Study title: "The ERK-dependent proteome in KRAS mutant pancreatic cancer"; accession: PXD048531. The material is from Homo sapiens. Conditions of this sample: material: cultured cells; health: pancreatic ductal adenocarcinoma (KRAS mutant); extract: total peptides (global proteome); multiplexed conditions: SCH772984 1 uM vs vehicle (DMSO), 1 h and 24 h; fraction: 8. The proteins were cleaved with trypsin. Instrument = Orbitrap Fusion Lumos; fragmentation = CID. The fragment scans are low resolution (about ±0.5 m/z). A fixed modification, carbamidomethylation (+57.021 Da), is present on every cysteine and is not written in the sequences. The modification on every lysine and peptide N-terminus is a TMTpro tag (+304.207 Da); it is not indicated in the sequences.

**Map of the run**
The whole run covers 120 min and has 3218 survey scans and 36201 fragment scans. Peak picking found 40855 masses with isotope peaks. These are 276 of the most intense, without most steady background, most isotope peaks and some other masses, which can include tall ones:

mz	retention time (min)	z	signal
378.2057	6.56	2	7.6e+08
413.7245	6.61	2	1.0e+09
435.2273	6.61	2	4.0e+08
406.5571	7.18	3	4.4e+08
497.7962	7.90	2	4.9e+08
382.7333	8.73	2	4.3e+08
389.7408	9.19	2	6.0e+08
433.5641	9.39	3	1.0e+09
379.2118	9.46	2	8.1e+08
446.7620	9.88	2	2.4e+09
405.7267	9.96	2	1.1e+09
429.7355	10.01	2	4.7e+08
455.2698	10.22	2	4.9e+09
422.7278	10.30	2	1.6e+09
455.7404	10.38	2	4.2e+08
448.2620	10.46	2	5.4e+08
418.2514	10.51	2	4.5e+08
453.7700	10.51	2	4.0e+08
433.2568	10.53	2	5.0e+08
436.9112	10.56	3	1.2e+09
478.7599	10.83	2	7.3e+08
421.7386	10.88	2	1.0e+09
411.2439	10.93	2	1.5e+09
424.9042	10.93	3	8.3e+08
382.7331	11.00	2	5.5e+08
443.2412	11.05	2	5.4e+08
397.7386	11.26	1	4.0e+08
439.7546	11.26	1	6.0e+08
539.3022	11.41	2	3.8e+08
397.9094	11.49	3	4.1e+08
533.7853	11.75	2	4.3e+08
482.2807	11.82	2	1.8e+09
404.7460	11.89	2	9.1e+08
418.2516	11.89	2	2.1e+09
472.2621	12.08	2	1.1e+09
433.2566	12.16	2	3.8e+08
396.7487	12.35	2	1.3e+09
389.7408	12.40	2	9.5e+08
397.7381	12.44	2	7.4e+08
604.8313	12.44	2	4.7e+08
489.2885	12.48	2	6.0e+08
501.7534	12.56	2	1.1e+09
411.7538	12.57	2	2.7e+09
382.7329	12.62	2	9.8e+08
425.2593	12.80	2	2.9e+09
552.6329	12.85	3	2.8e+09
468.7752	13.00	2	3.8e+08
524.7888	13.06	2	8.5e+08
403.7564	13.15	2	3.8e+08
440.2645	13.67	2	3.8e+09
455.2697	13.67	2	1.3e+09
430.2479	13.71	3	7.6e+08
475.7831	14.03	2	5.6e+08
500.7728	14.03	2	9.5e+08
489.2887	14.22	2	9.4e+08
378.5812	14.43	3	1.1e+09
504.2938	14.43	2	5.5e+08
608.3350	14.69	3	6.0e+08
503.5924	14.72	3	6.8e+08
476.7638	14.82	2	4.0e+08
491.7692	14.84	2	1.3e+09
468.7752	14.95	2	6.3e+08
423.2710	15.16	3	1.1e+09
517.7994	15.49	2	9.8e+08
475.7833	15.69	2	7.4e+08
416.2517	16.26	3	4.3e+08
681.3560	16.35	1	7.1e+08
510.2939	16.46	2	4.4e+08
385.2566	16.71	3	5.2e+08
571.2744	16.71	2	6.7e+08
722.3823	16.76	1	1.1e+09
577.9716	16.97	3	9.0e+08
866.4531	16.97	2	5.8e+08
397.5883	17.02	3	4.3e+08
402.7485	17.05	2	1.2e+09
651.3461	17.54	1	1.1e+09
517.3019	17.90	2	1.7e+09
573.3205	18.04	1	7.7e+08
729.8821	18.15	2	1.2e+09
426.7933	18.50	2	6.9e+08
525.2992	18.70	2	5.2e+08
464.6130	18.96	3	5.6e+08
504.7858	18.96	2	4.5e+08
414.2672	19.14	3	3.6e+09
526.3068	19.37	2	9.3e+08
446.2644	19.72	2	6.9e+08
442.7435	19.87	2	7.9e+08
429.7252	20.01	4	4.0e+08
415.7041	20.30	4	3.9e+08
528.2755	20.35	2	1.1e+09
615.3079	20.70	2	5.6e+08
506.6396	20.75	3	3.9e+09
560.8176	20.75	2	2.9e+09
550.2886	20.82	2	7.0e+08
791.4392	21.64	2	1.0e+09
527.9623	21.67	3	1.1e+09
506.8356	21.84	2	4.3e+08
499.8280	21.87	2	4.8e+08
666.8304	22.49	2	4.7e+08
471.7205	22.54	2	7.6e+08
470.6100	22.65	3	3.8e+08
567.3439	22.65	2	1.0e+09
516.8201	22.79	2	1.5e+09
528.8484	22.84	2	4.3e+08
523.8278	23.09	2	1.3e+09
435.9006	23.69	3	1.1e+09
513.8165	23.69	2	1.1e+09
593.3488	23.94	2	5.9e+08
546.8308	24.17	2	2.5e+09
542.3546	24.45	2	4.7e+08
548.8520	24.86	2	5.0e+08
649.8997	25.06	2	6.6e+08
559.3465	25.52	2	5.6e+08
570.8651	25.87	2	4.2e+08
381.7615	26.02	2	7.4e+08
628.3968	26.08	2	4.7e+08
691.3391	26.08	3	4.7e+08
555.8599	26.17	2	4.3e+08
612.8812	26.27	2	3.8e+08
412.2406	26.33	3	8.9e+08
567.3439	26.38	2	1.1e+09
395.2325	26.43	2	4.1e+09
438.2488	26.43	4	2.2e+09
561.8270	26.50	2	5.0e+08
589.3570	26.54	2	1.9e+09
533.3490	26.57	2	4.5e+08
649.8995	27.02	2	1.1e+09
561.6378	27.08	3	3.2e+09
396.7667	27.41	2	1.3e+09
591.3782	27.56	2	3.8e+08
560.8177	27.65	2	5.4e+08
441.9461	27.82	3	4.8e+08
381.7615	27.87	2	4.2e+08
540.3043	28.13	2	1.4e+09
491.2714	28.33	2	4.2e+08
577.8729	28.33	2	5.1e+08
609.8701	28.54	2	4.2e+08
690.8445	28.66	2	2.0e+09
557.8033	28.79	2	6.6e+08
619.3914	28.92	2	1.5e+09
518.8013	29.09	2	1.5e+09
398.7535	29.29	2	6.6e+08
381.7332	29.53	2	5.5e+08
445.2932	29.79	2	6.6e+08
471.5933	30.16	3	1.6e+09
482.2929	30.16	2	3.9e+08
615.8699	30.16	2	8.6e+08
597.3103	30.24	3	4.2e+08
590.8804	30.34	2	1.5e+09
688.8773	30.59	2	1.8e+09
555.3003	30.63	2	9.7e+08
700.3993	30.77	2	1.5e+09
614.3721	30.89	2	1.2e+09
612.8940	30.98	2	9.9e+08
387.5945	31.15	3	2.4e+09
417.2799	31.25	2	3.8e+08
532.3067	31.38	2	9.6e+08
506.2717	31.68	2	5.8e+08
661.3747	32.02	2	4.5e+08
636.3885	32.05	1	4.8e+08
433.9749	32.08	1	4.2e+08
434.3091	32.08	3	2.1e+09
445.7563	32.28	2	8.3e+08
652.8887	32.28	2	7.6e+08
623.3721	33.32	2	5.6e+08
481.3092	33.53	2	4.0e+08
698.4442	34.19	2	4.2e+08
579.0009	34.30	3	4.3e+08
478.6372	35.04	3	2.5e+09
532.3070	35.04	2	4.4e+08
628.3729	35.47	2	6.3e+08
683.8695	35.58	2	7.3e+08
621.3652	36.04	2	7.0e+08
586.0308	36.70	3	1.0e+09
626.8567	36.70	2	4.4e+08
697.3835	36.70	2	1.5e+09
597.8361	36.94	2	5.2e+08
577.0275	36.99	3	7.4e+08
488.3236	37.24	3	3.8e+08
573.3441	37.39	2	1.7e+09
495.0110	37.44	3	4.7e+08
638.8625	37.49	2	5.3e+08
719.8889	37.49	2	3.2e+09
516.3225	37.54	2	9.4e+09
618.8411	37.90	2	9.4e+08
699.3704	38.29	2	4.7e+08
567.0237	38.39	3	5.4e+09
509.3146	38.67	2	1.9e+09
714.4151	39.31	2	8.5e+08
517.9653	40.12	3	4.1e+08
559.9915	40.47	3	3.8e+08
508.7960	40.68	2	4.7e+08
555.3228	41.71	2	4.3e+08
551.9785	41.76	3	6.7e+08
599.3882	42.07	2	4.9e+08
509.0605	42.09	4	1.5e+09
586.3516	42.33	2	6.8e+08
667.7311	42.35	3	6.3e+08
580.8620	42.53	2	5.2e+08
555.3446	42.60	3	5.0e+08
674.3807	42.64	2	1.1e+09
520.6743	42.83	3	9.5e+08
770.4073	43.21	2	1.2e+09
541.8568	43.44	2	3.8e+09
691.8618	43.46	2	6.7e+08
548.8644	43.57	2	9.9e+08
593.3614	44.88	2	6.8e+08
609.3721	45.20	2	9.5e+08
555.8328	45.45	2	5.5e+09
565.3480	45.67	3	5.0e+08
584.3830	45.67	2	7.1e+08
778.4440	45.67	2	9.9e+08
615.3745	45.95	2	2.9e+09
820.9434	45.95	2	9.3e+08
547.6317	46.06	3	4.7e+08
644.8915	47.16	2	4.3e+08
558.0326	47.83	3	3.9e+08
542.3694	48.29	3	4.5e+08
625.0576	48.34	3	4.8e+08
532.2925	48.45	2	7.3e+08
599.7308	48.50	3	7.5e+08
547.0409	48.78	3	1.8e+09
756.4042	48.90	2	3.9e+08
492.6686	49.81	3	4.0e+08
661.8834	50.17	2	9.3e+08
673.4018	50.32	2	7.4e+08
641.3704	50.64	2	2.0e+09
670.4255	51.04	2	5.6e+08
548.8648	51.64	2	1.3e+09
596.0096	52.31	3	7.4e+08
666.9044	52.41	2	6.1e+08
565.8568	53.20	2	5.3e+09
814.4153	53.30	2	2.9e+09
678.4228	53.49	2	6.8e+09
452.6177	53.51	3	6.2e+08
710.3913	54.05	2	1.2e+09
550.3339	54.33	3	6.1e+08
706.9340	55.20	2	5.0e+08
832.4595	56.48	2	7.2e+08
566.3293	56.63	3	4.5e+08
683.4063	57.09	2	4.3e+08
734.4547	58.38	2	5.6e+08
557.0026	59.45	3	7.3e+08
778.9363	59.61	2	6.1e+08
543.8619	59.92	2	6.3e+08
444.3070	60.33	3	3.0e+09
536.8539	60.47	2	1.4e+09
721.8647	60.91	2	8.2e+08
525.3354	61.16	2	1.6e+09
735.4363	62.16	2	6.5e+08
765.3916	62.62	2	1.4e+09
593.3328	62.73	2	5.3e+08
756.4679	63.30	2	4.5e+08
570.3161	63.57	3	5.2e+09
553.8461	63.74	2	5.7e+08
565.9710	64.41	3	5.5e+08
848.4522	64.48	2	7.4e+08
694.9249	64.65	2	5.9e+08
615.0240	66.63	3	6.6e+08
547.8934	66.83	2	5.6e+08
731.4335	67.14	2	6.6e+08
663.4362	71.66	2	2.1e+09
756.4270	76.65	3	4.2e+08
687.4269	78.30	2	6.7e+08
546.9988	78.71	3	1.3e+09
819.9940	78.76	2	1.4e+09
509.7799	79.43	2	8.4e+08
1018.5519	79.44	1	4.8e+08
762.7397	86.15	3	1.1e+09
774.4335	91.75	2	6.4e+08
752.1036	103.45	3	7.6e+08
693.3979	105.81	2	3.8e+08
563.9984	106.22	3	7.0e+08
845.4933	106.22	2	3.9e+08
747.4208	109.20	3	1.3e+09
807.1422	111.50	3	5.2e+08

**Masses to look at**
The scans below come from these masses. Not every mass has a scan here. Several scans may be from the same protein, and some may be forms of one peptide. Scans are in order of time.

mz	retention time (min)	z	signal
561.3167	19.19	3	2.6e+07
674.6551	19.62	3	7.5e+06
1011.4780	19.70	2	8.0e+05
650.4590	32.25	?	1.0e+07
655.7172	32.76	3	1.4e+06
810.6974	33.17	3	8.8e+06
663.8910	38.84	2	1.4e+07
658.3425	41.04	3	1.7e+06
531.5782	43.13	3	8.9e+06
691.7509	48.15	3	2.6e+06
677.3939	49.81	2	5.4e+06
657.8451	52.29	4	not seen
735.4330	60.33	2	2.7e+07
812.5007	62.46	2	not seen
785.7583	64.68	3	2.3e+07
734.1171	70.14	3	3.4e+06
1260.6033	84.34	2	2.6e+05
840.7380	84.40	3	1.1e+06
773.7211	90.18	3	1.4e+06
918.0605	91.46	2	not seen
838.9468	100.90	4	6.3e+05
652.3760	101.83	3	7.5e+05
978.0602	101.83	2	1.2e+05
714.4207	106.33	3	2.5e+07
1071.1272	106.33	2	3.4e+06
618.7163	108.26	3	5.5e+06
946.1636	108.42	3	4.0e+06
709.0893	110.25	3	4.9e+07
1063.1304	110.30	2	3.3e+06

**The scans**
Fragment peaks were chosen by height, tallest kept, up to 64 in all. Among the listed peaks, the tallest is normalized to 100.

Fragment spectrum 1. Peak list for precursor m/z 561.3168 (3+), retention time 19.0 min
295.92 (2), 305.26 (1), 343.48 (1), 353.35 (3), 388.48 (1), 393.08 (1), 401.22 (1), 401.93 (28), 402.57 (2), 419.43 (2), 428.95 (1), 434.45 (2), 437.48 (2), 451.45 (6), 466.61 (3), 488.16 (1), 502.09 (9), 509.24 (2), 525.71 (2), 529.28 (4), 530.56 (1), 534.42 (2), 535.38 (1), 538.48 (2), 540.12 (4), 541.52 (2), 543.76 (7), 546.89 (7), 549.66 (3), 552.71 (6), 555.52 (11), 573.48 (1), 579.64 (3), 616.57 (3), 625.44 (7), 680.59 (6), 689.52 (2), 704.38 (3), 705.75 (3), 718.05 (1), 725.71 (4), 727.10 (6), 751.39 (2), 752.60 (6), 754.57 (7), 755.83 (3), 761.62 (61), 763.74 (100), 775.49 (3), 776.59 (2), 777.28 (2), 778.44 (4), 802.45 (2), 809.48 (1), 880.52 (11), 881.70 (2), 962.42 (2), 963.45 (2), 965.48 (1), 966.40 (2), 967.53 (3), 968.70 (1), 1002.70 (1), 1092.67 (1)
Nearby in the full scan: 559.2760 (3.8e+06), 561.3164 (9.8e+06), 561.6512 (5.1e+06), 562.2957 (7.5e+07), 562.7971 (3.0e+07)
Proposed peptide: ERPDAETQK
Match confidence: confident, 99%
From: Ubiquitin carboxyl-terminal hydrolase 4 (USP4, Q13107)
Matched peaks: [(401.93, "b4^2+"), (880.52, "y5"), (555.52, "precursor-H2O^3+"), (502.09, "b6^2+"), (546.89, "y7^2+"), (680.59, "y3"), (451.45, "y1"), (579.64, "y2"), (802.45, "b4"), (881.70, "y5 M+1")]

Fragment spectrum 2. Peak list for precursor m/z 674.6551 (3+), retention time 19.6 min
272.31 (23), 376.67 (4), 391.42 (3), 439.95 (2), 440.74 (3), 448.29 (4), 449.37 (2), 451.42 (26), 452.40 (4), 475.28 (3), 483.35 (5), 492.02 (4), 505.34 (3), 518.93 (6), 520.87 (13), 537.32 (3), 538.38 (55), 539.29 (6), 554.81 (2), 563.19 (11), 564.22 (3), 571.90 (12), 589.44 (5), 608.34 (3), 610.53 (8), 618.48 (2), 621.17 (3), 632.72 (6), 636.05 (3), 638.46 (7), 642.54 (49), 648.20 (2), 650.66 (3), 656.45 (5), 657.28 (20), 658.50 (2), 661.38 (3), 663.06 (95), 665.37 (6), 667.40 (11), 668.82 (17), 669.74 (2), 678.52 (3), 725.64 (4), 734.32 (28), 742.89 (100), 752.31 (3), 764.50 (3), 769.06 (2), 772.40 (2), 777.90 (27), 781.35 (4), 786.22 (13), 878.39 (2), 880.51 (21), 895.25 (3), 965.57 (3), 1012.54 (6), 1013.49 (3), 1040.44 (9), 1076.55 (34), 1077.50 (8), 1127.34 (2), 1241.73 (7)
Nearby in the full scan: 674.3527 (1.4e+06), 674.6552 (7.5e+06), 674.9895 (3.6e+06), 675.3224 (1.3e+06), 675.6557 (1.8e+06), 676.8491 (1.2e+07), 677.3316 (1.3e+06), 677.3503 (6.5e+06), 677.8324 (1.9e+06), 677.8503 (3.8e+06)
Proposed peptide: AECSQCSNNESK
Match confidence: confident, 99%
From: MORC family CW-type zinc finger protein 3 (MORC3, Q14149)
Matched peaks: [(742.89, "b10^2+"), (538.38, "y2"), (451.42, "y1"), (880.51, "b5"), (668.82, "precursor-H2O^3+"), (520.87, "b6^2+"), (786.22, "b11^2+"), (571.90, "y7^2+"), (667.40, "y3"), (1040.44, "b6"), (539.29, "y2 M+1"), (665.37, "b3"), (448.29, "y5^2+"), (452.40, "y1 M+1"), (492.02, "y6^2+"), (965.57, "y6-NH3"), (505.34, "b2"), (636.05, "y8^2+"), (764.50, "y4-NH3"), (678.52, "b9^2+")]

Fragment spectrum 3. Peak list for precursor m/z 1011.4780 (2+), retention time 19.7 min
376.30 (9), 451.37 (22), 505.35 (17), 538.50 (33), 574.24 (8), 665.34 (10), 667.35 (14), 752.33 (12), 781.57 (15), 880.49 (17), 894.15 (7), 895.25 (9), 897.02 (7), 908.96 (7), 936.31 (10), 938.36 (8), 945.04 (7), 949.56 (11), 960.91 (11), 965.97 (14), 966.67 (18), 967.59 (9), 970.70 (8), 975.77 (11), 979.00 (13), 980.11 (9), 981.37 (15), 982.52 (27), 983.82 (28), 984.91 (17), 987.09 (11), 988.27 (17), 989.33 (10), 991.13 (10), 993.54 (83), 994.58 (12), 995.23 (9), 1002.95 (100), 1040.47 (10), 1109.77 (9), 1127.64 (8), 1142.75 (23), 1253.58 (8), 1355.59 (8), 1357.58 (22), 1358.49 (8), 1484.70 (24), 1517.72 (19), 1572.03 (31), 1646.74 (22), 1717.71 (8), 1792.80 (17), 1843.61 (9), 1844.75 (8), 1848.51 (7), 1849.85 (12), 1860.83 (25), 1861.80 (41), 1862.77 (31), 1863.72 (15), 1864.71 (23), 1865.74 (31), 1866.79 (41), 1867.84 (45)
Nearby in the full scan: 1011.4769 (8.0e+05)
Same neutral mass as scan 2, at another charge and at about the same time. The peaks in common include scan 2's b2, b3, b5, b6, y1, y2 and y3.
Proposed peptide: AECSQCSNNESK
Match confidence: confident, 99%
From: MORC family CW-type zinc finger protein 3 (MORC3, Q14149)
Matched peaks: [(1002.95, "precursor-H2O^2+"), (538.50, "y2"), (982.52, "y6"), (1484.70, "b10"), (451.37, "y1"), (1646.74, "y11"), (1357.58, "y9"), (1517.72, "y10"), (505.35, "b2"), (880.49, "b5"), (781.57, "y4"), (667.35, "y3"), (752.33, "b4"), (665.34, "b3"), (1040.47, "b6"), (376.30, "b1"), (1253.58, "y8-NH3"), (1355.59, "b9"), (1127.64, "b7"), (1358.49, "y9 M+1")]

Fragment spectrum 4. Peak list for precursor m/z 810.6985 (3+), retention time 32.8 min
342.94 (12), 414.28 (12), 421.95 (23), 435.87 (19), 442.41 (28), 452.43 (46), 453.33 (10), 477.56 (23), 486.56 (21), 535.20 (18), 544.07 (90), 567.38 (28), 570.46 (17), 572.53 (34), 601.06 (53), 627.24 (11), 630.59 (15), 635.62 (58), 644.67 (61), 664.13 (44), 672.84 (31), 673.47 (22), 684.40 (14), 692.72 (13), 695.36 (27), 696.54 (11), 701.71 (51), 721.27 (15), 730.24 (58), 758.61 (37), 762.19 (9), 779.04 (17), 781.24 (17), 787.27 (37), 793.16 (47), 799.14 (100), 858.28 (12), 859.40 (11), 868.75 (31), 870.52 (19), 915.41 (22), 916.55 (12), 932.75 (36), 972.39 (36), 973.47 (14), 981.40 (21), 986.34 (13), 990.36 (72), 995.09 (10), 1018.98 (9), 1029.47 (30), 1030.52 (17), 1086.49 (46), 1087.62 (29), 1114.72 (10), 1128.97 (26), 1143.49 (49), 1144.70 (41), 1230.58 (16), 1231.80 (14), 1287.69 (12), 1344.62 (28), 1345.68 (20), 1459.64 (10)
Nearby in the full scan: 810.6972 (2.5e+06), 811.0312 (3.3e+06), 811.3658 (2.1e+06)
Proposed peptide: HQGGWTDGGSGGGGGYQDGGYR
Match confidence: confident, 99%
From: Protein FAM98A (FAM98A, Q8NCA5)
Matched peaks: [(544.07, "y11^2+ or b7^2+"), (990.36, "b18^2+"), (644.67, "y14^2+ or b10^2+"), (730.24, "y16^2+ or b13^2+"), (601.06, "b9^2+"), (701.71, "b12^2+"), (1143.49, "y12 or b8"), (452.43, "y4"), (1086.49, "y11 or b7"), (787.27, "b15^2+"), (758.61, "b14^2+"), (932.75, "b17^2+"), (972.39, "y9"), (572.53, "y12^2+ or b8^2+"), (672.84, "y15^2+ or b11^2+"), (868.75, "b16^2+"), (1029.47, "y10"), (442.41, "b1"), (567.38, "y5"), (1344.62, "y15 or b11"), (695.36, "y6"), (1128.97, "b21^2+"), (915.41, "y8"), (870.52, "b5"), (435.87, "b5^2+"), (781.24, "y17^2+"), (570.46, "b2"), (1030.52, "y10 M+1"), (1230.58, "y13"), (684.40, "b4"), (973.47, "y9 M+1"), (1287.69, "b10 or y14"), (858.28, "y7"), (414.28, "a1"), (342.94, "b4^2+"), (916.55, "y8 M+1"), (627.24, "b3"), (696.54, "y6 M+1"), (1459.64, "y16"), (995.09, "y21^2+"), (453.33, "y4 M+1")]

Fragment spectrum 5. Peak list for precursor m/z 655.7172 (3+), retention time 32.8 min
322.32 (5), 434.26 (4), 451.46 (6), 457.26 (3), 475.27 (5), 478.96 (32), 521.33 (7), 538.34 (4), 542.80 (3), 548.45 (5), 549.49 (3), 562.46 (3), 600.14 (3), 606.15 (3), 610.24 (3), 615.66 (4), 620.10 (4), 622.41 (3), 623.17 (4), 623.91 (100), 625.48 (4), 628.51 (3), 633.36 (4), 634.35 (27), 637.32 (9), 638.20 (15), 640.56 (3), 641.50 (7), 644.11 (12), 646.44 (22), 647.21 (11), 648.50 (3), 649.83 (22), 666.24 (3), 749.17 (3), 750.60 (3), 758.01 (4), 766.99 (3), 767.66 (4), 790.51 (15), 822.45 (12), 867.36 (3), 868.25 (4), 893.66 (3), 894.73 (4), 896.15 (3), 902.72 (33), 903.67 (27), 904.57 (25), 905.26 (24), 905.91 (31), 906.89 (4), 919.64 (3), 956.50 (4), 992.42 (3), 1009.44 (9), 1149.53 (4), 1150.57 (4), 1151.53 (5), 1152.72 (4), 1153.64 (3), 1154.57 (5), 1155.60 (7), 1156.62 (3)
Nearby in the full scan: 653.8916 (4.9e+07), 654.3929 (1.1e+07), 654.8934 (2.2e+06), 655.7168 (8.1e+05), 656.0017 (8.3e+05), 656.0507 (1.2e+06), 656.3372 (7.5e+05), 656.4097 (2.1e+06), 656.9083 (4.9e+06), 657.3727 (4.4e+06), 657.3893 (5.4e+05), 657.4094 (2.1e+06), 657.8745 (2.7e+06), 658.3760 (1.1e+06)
Proposed peptide: ALRPVDQNTQSK
Match confidence: confident, 99%
From: Histone-lysine N-methyltransferase, H3 lysine-36 specific (NSD1, Q96L73)
Matched peaks: [(478.96, "b6^2+"), (649.83, "precursor-H2O^3+"), (1009.44, "y6"), (451.46, "y1"), (758.01, "b11^2+"), (956.50, "b6"), (538.34, "y2"), (542.80, "b7^2+"), (648.50, "y3-H2O")]

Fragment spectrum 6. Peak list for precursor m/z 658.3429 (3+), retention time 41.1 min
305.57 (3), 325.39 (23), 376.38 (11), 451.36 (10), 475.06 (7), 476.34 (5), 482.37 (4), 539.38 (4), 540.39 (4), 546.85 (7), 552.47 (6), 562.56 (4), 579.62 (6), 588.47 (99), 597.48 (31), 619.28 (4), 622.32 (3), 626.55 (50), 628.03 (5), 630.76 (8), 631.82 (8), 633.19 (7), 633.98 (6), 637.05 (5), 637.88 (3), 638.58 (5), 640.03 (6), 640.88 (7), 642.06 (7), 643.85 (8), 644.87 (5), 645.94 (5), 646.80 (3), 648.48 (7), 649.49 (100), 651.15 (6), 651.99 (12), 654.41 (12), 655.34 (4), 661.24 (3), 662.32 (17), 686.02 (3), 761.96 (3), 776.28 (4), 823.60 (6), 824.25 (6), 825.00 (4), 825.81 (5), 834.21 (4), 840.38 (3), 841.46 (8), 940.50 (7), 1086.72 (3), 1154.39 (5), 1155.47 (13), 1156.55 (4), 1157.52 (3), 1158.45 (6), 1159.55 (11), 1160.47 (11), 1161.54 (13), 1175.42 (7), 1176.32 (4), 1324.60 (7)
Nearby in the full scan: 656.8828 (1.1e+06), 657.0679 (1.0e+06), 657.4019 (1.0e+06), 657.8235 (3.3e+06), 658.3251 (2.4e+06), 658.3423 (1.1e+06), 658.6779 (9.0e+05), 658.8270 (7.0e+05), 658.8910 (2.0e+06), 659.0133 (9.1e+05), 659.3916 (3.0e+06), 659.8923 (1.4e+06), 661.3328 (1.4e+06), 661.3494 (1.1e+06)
Proposed peptide: TGDQQEETMPTK
Match confidence: probable, 90%
From: Mitotic checkpoint serine/threonine-protein kinase BUB1 beta (BUB1B, O60566)
Matched peaks: [(649.49, "y3"), (588.47, "b8-H2O^2+"), (597.48, "b8^2+"), (325.39, "y3^2+"), (451.36, "y1"), (1324.60, "b9"), (546.85, "b7^2+"), (552.47, "y2"), (482.37, "b6^2+"), (761.96, "b11^2+")]

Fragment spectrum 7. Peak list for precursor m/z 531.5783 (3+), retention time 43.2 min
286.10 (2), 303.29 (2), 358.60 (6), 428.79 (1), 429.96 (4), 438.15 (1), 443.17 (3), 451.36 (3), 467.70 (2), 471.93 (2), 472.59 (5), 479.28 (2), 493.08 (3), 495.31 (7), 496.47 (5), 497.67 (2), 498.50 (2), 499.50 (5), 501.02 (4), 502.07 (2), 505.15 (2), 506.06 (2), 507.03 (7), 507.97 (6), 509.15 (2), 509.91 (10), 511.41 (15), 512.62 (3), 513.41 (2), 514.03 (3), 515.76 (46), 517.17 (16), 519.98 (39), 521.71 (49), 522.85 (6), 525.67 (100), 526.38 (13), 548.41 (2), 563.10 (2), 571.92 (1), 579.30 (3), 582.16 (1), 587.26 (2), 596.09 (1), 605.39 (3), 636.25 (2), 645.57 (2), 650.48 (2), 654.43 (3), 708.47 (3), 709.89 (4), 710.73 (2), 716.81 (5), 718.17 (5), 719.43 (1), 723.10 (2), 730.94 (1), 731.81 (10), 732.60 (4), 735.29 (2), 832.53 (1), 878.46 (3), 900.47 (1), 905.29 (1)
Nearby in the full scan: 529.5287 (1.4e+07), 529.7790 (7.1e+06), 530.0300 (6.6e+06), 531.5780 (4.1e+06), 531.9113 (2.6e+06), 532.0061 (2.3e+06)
Proposed peptide: no reliable match

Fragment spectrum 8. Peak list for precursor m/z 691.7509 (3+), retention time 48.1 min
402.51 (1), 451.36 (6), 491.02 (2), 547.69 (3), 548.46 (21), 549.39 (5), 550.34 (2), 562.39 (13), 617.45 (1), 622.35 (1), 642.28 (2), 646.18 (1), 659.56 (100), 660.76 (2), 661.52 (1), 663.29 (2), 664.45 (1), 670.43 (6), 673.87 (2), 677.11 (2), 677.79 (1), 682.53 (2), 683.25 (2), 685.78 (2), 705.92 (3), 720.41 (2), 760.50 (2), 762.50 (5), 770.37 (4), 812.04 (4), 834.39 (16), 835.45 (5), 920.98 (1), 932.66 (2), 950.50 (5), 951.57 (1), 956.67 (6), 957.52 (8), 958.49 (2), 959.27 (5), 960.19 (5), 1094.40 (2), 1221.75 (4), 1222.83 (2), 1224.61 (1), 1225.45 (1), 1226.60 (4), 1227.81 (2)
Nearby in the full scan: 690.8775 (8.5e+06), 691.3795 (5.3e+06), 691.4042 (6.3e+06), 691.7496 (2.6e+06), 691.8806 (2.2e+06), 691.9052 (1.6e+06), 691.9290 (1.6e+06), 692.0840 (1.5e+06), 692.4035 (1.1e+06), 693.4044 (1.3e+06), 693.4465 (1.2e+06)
Proposed peptide: KSPSDTEGLVK
Match confidence: confident, 99%
From: Myelin protein zero-like protein 1 (MPZL1, O95297)
Matched peaks: [(562.39, "b5^2+"), (451.36, "y1"), (950.50, "y6"), (762.50, "b9^2+"), (812.04, "b10^2+"), (705.92, "b8^2+"), (932.66, "y6-H2O"), (663.29, "y3"), (664.45, "y3 M+1"), (951.57, "y6 M+1")]

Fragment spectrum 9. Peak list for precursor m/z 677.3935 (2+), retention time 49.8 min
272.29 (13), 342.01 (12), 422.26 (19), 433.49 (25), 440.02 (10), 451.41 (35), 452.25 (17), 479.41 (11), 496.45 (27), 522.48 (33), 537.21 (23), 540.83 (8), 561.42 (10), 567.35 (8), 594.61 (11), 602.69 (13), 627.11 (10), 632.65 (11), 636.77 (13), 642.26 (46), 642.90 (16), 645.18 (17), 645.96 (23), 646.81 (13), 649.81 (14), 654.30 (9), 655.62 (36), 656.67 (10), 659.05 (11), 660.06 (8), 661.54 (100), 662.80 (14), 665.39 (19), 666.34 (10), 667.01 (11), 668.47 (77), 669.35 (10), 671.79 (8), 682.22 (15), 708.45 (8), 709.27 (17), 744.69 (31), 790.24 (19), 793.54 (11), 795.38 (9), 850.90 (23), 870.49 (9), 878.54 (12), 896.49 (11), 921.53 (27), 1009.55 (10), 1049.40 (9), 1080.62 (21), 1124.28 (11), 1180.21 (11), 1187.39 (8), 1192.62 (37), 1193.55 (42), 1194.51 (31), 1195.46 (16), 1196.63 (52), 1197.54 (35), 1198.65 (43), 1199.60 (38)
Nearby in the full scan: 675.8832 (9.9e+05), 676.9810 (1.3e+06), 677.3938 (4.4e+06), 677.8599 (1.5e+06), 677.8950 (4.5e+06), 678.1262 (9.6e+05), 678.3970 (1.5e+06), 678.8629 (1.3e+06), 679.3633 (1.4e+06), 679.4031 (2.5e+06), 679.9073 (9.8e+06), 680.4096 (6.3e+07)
Proposed peptide: QQFSTLAVR
Match confidence: probable, 90%
From: Glutamine and serine-rich protein 1 (QSER1, Q2KHR3)
Matched peaks: [(668.47, "precursor-H2O^2+"), (921.53, "y8"), (433.49, "b1"), (1080.62, "b7"), (878.54, "b5-H2O"), (896.49, "b5"), (793.54, "y7"), (1009.55, "b6"), (561.42, "b2"), (795.38, "b4"), (708.45, "b3"), (540.83, "b7^2+")]

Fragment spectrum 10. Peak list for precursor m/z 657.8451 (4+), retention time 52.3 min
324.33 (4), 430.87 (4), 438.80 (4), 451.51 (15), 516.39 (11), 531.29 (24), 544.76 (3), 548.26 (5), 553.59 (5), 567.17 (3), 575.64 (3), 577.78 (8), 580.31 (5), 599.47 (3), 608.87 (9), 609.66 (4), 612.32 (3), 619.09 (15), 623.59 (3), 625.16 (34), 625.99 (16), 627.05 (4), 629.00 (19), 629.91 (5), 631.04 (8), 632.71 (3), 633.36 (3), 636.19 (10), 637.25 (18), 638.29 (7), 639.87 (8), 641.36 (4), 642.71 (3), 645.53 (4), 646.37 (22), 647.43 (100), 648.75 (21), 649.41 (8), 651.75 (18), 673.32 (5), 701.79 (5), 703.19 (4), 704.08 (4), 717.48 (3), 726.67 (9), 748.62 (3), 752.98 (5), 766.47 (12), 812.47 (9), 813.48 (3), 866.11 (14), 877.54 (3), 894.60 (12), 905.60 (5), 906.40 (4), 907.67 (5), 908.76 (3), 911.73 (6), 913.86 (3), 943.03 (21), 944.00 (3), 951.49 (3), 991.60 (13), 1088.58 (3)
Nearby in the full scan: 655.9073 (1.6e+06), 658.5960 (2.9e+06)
Proposed peptide: ENVPPGPEVCITHQEGEK
Match confidence: confident, 99%
From: LIM domain and actin-binding protein 1 (LIMA1, Q9UHB6)
Matched peaks: [(647.43, "b3"), (531.29, "b2-NH3"), (943.03, "y14^2+"), (637.25, "y3"), (451.51, "y1"), (866.11, "y12^2+"), (991.60, "y15^2+"), (894.60, "y5 or y13^2+"), (766.47, "y4"), (516.39, "y6^2+"), (638.29, "y3 M+1"), (580.31, "y2"), (752.98, "y10^2+"), (548.26, "b2"), (877.54, "y5-NH3")]

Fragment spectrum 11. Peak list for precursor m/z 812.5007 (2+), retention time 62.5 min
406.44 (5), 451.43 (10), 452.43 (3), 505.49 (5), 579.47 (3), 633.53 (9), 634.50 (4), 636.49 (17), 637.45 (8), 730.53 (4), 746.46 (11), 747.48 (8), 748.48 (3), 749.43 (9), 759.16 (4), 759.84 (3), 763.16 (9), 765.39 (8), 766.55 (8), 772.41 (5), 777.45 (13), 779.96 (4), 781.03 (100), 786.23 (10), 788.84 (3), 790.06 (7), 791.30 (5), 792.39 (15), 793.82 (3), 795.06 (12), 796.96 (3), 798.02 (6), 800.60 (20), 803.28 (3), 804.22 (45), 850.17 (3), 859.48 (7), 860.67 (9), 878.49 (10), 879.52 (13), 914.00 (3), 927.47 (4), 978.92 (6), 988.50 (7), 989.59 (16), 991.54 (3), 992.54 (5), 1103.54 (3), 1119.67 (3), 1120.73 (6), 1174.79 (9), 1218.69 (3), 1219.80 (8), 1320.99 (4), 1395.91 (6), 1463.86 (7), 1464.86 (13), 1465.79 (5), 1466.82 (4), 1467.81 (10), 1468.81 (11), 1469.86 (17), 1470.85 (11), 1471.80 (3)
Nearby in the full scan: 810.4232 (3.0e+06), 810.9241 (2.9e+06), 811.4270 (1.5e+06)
Proposed peptide: TVQILEGQK
Match confidence: confident, 99%
From: Mitotic checkpoint serine/threonine-protein kinase BUB1 beta (BUB1B, O60566)
Matched peaks: [(636.49, "y3"), (746.46, "b4"), (451.43, "y1"), (878.49, "y5"), (860.67, "y5-H2O"), (633.53, "b3"), (637.45, "y3 M+1"), (765.39, "y4"), (988.50, "b6"), (859.48, "b5"), (406.44, "b1"), (505.49, "b2"), (634.50, "b3 M+1"), (452.43, "y1 M+1"), (1119.67, "y7"), (579.47, "y2"), (1218.69, "y8"), (991.54, "y6")]

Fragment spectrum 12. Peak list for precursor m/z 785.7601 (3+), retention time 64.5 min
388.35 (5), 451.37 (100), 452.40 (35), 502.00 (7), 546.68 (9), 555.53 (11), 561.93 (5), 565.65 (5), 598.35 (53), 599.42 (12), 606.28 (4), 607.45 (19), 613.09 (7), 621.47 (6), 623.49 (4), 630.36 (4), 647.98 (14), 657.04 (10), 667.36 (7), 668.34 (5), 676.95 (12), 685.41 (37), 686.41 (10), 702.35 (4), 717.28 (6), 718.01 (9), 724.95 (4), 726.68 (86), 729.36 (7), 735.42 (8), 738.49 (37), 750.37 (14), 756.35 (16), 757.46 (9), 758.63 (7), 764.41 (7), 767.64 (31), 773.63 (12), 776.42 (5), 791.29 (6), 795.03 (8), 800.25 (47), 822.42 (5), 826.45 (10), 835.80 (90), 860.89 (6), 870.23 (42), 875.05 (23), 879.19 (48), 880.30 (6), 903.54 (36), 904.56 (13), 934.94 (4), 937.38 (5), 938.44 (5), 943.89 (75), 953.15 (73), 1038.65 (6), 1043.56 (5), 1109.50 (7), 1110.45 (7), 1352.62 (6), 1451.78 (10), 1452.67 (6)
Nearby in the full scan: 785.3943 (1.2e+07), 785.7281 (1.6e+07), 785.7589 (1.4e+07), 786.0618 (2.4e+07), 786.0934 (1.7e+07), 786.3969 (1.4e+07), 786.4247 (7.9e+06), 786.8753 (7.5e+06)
Proposed peptide: HVPDSGATATAYLCGVK
Match confidence: confident, 99%
From: Alkaline phosphatase, placental type (ALPP, P05187) (or a close relative)
Matched peaks: [(451.37, "y1"), (953.15, "b16^2+"), (738.49, "b12^2+"), (903.54, "b15^2+"), (452.40, "y1 M+1"), (767.64, "y4"), (875.05, "b14^2+"), (607.45, "y3"), (647.98, "b11-H2O^2+"), (750.37, "y4-NH3"), (657.04, "b11^2+"), (795.03, "b13^2+"), (735.42, "b4-H2O"), (1043.56, "y6"), (561.93, "b9-H2O^2+"), (822.42, "b5-H2O")]

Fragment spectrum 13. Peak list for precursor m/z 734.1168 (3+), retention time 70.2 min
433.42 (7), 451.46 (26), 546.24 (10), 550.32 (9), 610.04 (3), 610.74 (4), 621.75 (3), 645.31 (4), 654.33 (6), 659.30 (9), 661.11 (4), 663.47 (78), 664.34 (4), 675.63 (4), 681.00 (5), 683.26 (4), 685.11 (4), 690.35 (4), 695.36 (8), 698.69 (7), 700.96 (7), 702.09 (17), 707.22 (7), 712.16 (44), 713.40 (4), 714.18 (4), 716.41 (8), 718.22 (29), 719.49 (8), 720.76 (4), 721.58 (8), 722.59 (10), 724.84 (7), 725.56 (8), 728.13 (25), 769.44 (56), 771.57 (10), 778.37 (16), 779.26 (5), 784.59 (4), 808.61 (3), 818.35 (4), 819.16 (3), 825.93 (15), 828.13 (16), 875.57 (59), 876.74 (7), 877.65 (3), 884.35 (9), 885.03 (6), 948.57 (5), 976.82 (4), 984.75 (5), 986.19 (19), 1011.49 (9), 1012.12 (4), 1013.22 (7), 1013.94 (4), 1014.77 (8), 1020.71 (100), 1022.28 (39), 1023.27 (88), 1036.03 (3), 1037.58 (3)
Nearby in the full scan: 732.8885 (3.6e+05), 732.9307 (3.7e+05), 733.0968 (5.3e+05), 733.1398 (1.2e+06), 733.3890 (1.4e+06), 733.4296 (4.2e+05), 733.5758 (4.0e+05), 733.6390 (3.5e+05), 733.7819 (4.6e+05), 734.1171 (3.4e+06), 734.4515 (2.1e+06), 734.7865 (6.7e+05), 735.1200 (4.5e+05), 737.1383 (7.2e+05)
Proposed peptide: QIITDKDDLVK
Match confidence: confident, 99%
From: Vacuolar protein sorting-associated protein 37A (VPS37A, Q8NEZ2)
Matched peaks: [(663.47, "y3 or y6^2+"), (875.57, "b10^2+ or b5"), (769.44, "b8^2+"), (712.16, "b7^2+"), (451.46, "y1"), (728.13, "precursor-H2O^3+"), (828.13, "y9^2+"), (778.37, "y4"), (825.93, "b9^2+"), (546.24, "b2"), (771.57, "y8^2+"), (659.30, "b3"), (884.35, "y10^2+"), (550.32, "y2"), (779.26, "y4 M+1")]

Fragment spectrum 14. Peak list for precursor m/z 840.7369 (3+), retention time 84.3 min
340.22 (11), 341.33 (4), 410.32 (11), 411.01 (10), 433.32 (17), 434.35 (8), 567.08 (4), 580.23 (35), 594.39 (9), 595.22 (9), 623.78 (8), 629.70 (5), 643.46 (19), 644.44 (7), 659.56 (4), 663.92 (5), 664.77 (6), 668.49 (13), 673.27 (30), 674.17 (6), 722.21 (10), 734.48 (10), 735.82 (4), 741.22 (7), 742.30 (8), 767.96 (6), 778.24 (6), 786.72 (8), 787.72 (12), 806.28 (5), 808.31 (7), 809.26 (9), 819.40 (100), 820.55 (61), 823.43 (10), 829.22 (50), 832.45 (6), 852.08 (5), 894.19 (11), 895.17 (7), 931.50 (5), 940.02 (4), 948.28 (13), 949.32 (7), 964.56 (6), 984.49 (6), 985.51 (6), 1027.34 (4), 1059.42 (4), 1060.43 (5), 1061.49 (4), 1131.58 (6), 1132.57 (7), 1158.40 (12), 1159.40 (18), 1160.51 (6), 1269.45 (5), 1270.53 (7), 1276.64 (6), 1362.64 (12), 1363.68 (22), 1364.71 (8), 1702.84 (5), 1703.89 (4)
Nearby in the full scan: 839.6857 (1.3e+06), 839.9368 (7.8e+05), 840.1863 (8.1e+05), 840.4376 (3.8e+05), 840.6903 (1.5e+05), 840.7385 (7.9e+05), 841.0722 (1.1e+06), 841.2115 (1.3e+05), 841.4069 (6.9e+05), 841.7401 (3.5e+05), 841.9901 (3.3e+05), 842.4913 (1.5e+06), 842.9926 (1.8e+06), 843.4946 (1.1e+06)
Proposed peptide: QPLPDEFGSSPLEPGACN(+0.98)GSR
Match confidence: probable, 90%
From: Ubiquitin carboxyl-terminal hydrolase 4 (USP4, Q13107)
Matched peaks: [(819.40, "y8"), (820.55, "y8 M+1"), (580.23, "y11^2+"), (673.27, "b10-H2O^2+ or b10-NH3^2+"), (643.46, "b3"), (433.32, "b1"), (948.28, "y9"), (1362.64, "b10"), (1158.40, "y11"), (410.32, "y8^2+"), (722.21, "y7"), (594.39, "y5"), (786.72, "b12^2+"), (644.44, "b3 M+1"), (949.32, "y9 M+1"), (984.49, "b6"), (1131.58, "b7")]

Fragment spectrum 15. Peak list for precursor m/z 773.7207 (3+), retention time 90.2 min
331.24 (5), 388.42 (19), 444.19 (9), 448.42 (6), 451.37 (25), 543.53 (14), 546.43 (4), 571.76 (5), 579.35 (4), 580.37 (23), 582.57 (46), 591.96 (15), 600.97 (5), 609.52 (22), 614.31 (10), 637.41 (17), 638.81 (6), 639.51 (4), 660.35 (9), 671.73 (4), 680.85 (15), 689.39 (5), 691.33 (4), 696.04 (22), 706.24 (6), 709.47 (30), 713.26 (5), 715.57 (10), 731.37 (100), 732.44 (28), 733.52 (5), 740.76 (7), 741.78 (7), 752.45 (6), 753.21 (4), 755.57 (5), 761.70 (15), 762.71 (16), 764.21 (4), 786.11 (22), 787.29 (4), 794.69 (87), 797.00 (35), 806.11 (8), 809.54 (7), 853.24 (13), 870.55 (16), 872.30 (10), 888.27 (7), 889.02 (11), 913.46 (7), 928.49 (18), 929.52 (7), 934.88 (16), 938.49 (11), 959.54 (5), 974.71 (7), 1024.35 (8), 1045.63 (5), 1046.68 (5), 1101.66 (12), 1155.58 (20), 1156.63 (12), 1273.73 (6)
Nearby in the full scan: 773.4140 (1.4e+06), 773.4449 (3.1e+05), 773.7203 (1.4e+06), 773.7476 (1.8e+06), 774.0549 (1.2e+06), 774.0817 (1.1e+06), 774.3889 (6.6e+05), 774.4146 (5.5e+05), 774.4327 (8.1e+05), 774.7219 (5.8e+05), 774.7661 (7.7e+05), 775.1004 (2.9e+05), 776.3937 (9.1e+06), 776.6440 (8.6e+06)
Proposed peptide: TFCSLSCLSSYEEK
Match confidence: confident, 99%
From: Zinc finger MYM-type protein 1 (ZMYM1, Q5SVZ6)
Matched peaks: [(797.00, "b11-H2O^2+"), (709.47, "y3"), (451.37, "y1"), (580.37, "y2 or y7^2+"), (637.41, "b8^2+"), (870.55, "b12^2+"), (934.88, "b13^2+"), (680.85, "b9^2+"), (715.57, "b10-H2O^2+"), (872.30, "y4"), (660.35, "y8^2+"), (806.11, "b11^2+"), (913.46, "b5"), (1273.73, "b8"), (959.54, "y5"), (713.26, "b3")]

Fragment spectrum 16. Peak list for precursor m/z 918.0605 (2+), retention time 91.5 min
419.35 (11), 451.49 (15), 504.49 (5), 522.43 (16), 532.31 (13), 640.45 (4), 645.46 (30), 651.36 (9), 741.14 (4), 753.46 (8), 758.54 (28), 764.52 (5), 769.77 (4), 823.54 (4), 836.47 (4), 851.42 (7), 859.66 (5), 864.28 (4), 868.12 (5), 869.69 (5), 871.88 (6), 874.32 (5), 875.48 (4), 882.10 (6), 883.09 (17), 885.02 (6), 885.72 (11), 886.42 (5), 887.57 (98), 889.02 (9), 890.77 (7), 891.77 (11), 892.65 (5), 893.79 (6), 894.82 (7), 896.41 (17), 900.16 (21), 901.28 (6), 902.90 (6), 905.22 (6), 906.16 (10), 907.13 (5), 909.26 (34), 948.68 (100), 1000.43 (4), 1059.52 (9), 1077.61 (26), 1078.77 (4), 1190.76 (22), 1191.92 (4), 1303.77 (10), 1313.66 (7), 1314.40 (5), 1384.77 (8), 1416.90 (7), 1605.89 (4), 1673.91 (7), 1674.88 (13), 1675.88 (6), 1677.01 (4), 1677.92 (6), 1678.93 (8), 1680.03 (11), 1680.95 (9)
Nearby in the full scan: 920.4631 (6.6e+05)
Proposed peptide: NLLLEPSLEAK
Match confidence: confident, 99%
From: Vacuolar protein sorting-associated protein 37A (VPS37A, Q8NEZ2)
Matched peaks: [(948.68, "y6"), (887.57, "b5"), (909.26, "precursor-H2O^2+"), (645.46, "b3"), (758.54, "b4"), (1077.61, "y7"), (1190.76, "y8"), (522.43, "y2"), (451.49, "y1"), (532.31, "b2"), (419.35, "b1"), (1303.77, "y9"), (651.36, "y3"), (1384.77, "b10"), (851.42, "y5"), (1313.66, "b9"), (1416.90, "y10"), (869.69, "b5-H2O"), (764.52, "y4"), (859.66, "a5"), (1191.92, "y8 M+1"), (1078.77, "y7 M+1")]

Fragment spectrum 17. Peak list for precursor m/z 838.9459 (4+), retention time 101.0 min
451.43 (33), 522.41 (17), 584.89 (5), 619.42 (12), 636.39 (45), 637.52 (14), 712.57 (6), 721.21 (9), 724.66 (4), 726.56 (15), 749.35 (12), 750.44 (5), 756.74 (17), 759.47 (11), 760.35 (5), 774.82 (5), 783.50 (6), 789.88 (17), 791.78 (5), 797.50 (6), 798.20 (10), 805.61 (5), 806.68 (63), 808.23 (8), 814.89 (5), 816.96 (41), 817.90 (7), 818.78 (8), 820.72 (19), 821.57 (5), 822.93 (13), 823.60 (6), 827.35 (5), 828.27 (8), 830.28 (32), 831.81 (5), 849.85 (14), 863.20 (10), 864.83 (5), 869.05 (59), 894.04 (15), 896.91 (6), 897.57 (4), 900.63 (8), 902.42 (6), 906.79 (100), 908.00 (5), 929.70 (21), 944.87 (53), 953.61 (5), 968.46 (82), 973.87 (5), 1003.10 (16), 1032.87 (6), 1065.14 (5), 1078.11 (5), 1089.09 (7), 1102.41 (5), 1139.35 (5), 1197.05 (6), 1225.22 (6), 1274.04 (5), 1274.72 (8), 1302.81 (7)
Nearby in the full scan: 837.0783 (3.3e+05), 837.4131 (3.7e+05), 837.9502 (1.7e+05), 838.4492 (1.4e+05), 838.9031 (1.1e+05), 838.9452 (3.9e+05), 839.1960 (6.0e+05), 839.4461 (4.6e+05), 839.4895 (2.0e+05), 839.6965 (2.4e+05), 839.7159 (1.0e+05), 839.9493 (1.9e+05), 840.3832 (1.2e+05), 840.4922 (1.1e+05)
Proposed peptide: HLVGGERDPM(+15.99)NLFAFGDVDGVGINAK
Match confidence: confident, 99%
From: NHL repeat-containing protein 2 (NHLRC2, Q8NBF2)
Matched peaks: [(906.79, "b23^3+"), (968.46, "b25^3+"), (806.68, "y5"), (869.05, "b22^3+"), (944.87, "b24^3+"), (636.39, "y3"), (816.96, "b20^3+"), (451.43, "y1"), (929.70, "b14^2+"), (820.72, "b12^2+"), (522.41, "y2"), (1003.10, "b15^2+"), (726.56, "b17^3+"), (894.04, "b13^2+"), (637.52, "y3 M+1"), (849.85, "b21^3+"), (619.42, "y3-NH3"), (749.35, "y4"), (759.47, "b18^3+"), (798.20, "b19^3+"), (900.63, "y23^3+ or b23-H2O^3+"), (1302.81, "b22^2+"), (1089.09, "b17^2+"), (584.89, "b8^2+"), (897.57, "b6")]

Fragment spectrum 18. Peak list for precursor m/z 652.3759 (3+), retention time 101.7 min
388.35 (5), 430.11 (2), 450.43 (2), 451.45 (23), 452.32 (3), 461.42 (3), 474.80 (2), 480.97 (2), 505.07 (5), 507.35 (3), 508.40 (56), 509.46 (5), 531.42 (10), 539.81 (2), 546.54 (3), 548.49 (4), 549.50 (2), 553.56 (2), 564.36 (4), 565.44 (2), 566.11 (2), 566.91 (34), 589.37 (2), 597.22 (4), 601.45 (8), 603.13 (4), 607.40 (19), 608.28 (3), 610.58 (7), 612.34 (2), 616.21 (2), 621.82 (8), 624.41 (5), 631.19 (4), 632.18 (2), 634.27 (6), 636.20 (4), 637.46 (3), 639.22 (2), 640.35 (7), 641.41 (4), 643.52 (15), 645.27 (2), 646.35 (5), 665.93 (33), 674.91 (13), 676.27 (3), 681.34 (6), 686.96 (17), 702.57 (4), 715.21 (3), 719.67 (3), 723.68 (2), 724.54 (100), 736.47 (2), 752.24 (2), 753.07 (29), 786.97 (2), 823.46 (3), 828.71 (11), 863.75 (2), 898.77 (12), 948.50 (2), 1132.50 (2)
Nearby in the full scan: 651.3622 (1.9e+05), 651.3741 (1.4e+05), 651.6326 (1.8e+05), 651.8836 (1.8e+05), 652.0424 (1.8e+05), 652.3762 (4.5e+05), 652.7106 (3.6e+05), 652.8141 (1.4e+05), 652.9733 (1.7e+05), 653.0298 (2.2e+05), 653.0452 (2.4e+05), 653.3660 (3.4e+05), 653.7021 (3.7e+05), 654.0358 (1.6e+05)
Proposed peptide: AICALDLASEVGK
Match confidence: confident, 99%
From: WD repeat-containing protein 54 (WDR54, Q9H977)
Matched peaks: [(724.54, "b11^2+"), (508.40, "y2"), (566.91, "b8^2+"), (665.93, "b10-H2O^2+"), (753.07, "b12^2+"), (451.45, "y1"), (607.40, "y3"), (674.91, "b10^2+"), (531.42, "b7^2+"), (601.45, "b9-H2O^2+"), (509.46, "y2 M+1"), (608.28, "y3 M+1"), (823.46, "y5"), (461.42, "a2"), (452.32, "y1 M+1"), (948.50, "b6")]

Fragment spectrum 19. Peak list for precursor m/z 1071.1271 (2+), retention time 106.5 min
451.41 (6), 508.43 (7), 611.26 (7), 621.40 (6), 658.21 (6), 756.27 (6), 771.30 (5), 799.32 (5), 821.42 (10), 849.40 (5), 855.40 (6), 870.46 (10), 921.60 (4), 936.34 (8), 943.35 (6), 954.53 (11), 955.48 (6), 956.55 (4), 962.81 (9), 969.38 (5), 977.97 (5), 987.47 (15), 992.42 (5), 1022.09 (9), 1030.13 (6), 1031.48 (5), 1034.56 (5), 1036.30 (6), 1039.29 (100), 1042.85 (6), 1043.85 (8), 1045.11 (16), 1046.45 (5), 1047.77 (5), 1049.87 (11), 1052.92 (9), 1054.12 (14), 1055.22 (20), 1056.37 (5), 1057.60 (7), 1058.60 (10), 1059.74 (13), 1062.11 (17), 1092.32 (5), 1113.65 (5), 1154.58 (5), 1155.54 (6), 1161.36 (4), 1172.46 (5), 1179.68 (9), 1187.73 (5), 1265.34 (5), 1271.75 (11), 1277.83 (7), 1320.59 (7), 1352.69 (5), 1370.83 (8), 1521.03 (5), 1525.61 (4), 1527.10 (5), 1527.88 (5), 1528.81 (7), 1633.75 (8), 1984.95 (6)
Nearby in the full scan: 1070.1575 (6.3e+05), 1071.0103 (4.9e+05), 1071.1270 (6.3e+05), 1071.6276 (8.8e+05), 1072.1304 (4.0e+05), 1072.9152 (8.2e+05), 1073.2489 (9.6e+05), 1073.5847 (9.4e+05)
Proposed peptide: LGQM(+15.99)VLSGVDTVLGK
Match confidence: confident, 99%
From: Perilipin-3 (PLIN3, O60664)
Matched peaks: [(1062.11, "precursor-H2O^2+"), (1049.87, "b7"), (821.42, "y5 or a5"), (962.81, "b6"), (1179.68, "y9"), (1633.75, "b13"), (936.34, "y6"), (508.43, "y2"), (1320.59, "b10"), (451.41, "y1"), (621.40, "y3"), (1187.73, "b9-H2O"), (1031.48, "b7-H2O"), (849.40, "b5")]

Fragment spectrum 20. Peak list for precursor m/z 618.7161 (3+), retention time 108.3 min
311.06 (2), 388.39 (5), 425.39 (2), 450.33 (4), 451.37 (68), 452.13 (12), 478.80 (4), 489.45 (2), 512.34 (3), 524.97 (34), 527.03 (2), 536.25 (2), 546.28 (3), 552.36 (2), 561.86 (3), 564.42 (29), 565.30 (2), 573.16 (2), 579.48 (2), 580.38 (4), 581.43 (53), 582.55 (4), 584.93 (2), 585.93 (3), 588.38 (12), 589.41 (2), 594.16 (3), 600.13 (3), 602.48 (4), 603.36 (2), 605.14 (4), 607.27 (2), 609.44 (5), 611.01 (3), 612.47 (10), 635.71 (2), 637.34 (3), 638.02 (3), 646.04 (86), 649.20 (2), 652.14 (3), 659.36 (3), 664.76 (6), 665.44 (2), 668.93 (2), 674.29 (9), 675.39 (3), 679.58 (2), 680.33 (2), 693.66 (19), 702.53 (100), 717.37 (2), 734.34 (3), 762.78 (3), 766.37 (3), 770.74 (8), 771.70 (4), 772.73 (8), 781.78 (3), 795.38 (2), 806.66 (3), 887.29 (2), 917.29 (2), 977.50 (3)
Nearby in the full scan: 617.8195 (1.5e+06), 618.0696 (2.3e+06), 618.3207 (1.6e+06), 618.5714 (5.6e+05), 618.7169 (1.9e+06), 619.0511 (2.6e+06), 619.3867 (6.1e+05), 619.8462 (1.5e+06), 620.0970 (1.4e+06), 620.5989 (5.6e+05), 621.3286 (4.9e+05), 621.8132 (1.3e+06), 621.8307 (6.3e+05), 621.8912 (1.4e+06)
Proposed peptide: VQGFLQALELK
Match confidence: confident, 99%
From: Dehydrodolichyl diphosphate synthase complex subunit DHDDS (DHDDS, Q86SQ9)
Matched peaks: [(702.53, "b10^2+"), (646.04, "b9^2+"), (451.37, "y1"), (581.43, "b8^2+"), (524.97, "b7^2+"), (564.42, "y2"), (693.66, "y3 or b10-H2O^2+"), (977.50, "b6"), (806.66, "y4"), (565.30, "y2 M+1")]

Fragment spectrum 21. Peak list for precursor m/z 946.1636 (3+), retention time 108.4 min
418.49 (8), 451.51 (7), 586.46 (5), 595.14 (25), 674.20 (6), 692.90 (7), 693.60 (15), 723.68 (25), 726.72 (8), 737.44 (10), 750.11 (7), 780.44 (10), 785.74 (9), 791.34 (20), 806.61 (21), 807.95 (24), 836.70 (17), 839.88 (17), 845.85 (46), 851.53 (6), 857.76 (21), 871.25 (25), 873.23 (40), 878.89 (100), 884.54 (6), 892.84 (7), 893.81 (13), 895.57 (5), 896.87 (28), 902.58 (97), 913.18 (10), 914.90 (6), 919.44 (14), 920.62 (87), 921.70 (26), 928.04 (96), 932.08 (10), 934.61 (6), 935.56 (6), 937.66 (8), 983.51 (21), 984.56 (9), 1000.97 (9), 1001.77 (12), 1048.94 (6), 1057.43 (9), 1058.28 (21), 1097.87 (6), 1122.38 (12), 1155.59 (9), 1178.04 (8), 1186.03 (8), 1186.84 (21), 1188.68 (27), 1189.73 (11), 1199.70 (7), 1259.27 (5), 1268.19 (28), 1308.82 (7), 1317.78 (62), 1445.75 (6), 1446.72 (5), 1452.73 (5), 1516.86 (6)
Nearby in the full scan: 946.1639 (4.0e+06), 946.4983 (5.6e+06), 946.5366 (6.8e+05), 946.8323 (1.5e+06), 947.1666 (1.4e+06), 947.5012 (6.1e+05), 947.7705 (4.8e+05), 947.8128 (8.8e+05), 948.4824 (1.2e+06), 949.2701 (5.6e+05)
Proposed peptide: ISTSLNPGNPVNNQIFLQEYVAN
Match confidence: probable, 90%
From: Exportin-1 (XPO1, O14980)
Matched peaks: [(902.58, "b6-H2O"), (920.62, "b6"), (1188.68, "b9"), (921.70, "b6 M+1"), (871.25, "b14^2+"), (595.14, "y5 or b9^2+"), (806.61, "b5"), (983.51, "y8"), (836.70, "y7"), (1189.73, "b9 M+1"), (984.56, "y8 M+1"), (1186.03, "b19^2+"), (418.49, "b1"), (692.90, "b11^2+"), (750.11, "b12^2+"), (1048.94, "b17-H2O^2+"), (1452.73, "y12")]

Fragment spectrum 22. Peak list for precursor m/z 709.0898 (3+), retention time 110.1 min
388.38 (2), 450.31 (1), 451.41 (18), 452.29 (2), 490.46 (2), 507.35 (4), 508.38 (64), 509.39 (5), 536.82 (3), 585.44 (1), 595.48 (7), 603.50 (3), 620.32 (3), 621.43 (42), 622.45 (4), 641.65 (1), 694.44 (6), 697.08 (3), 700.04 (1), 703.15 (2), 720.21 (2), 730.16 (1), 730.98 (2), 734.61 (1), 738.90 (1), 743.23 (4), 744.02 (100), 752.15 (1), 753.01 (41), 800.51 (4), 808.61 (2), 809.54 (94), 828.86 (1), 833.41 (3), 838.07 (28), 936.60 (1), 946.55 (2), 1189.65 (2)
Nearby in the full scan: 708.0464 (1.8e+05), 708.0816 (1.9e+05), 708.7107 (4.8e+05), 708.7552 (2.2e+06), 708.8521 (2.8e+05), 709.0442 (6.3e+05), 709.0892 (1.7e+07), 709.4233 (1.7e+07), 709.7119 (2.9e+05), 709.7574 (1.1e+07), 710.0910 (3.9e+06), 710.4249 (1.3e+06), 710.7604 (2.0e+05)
Compared with scan 19, this peptide measures about 15.99 Da lighter. Recurring here: that scan's y1, y2 and y3. Shifted by that mass: scan 19's b5 to 833.41, b6 to 946.55.
Proposed peptide: LGQMVLSGVDTVLGK
Match confidence: confident, 99%
From: Perilipin-3 (PLIN3, O60664)
Matched peaks: [(744.02, "b12-H2O^2+"), (809.54, "b13^2+"), (508.38, "y2"), (621.43, "y3"), (753.01, "b12^2+"), (838.07, "b14^2+"), (451.41, "y1"), (595.48, "b9^2+"), (694.44, "b11-H2O^2+"), (509.39, "y2 M+1"), (622.45, "y3 M+1"), (800.51, "b13-H2O^2+"), (536.82, "b8-H2O^2+"), (833.41, "b5"), (490.46, "y2-H2O"), (1189.65, "b9"), (946.55, "b6"), (452.29, "y1 M+1")]

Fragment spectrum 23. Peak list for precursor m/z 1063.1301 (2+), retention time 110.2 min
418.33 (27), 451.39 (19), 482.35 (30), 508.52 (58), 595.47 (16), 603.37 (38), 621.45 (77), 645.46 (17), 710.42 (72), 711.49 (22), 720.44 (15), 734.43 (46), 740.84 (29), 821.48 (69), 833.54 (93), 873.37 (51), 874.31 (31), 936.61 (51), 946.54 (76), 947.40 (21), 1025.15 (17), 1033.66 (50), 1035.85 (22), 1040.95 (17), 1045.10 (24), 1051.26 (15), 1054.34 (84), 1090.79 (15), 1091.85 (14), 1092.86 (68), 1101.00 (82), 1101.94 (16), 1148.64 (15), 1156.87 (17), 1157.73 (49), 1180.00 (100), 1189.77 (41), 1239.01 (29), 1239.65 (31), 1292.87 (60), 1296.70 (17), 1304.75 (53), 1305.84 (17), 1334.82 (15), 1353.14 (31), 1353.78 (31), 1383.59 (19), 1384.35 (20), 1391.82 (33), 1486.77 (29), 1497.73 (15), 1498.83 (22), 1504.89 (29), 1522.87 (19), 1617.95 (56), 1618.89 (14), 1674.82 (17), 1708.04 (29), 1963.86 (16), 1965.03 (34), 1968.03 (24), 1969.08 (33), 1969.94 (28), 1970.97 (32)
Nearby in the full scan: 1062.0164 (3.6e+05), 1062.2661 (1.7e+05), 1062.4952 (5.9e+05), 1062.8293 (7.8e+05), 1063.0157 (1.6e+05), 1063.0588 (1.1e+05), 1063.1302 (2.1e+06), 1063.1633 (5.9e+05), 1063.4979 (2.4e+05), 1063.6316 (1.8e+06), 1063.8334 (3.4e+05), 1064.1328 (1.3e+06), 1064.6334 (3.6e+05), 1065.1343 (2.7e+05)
Same neutral mass as scan 22, in a different charge state and at about the same time. Shared peaks include that scan's b5, b6, b9, y1, y2 and y3.
Proposed peptide: LGQMVLSGVDTVLGK
Match confidence: confident, 99%
From: Perilipin-3 (PLIN3, O60664)
Matched peaks: [(833.54, "b5"), (1054.34, "precursor-H2O^2+"), (621.45, "y3"), (946.54, "b6"), (821.48, "y5"), (1092.86, "y8"), (1292.87, "y10"), (508.52, "y2"), (1617.95, "b13"), (1304.75, "b10"), (936.61, "y6"), (1033.66, "b7"), (734.43, "b4"), (1189.77, "b9"), (603.37, "b3"), (1391.82, "y11"), (1486.77, "b12-H2O"), (1708.04, "y14"), (1504.89, "b12"), (418.33, "b1"), (1035.85, "y7"), (947.40, "b6 M+1"), (1522.87, "y12"), (451.39, "y1"), (1305.84, "b10 M+1"), (720.44, "y4"), (1090.79, "b8"), (1618.89, "b13 M+1")]

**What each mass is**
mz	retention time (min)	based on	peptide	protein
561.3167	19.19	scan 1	ERPDAETQK	USP4
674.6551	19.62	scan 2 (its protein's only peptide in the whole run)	AECSQCSNNESK	MORC3 (rests on one peptide)
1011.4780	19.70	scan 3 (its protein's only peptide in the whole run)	AECSQCSNNESK	MORC3 (rests on one peptide)
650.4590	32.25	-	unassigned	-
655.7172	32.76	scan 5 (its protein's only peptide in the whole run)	ALRPVDQNTQSK	NSD1 (rests on one peptide)
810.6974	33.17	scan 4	HQGGWTDGGSGGGGGYQDGGYR	FAM98A
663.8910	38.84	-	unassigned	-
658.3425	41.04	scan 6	TGDQQEETMPTK	BUB1B
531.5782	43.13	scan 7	unassigned	-
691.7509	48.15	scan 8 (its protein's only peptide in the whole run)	KSPSDTEGLVK	MPZL1 (rests on one peptide)
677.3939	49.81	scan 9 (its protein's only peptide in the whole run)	QQFSTLAVR	QSER1 (rests on one peptide)
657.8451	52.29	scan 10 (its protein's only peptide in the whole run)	ENVPPGPEVCITHQEGEK	LIMA1 (rests on one peptide)
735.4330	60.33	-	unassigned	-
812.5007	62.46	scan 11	TVQILEGQK	BUB1B
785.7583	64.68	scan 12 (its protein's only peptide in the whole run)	HVPDSGATATAYLCGVK	ALPP (or a close relative) (rests on one peptide)
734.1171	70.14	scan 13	QIITDKDDLVK	VPS37A
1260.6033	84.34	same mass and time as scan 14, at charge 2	QPLPDEFGSSPLEPGACN(+0.98)GSR	USP4
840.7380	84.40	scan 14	QPLPDEFGSSPLEPGACN(+0.98)GSR	USP4
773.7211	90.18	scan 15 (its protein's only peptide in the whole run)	TFCSLSCLSSYEEK	ZMYM1 (rests on one peptide)
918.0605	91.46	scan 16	NLLLEPSLEAK	VPS37A
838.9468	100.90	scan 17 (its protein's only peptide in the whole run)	HLVGGERDPM(+15.99)NLFAFGDVDGVGINAK	NHLRC2 (rests on one peptide)
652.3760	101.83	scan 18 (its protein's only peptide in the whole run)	AICALDLASEVGK	WDR54 (rests on one peptide)
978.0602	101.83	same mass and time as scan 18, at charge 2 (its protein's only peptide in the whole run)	AICALDLASEVGK	WDR54 (rests on one peptide)
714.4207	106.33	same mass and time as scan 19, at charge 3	LGQM(+15.99)VLSGVDTVLGK	PLIN3
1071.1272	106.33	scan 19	LGQM(+15.99)VLSGVDTVLGK	PLIN3
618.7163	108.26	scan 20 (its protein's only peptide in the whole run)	VQGFLQALELK	DHDDS (rests on one peptide)
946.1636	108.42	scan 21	ISTSLNPGNPVNNQIFLQEYVAN	XPO1
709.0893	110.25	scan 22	LGQMVLSGVDTVLGK	PLIN3
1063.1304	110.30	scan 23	LGQMVLSGVDTVLGK	PLIN3

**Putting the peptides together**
- Scans 1 and 14: 2 peptides of Ubiquitin carboxyl-terminal hydrolase 4 (USP4, Q13107). These scans cover residues 9-17 and 633-653 of its 963 residues.
- Scans 6 and 11: 2 peptides of Mitotic checkpoint serine/threonine-protein kinase BUB1 beta (BUB1B, O60566). These scans cover residues 464-475 and 932-940 of its 1050 residues.
- Scans 13 and 16: 2 peptides of Vacuolar protein sorting-associated protein 37A (VPS37A, Q8NEZ2). These scans cover residues 264-274 and 283-293 of its 397 residues.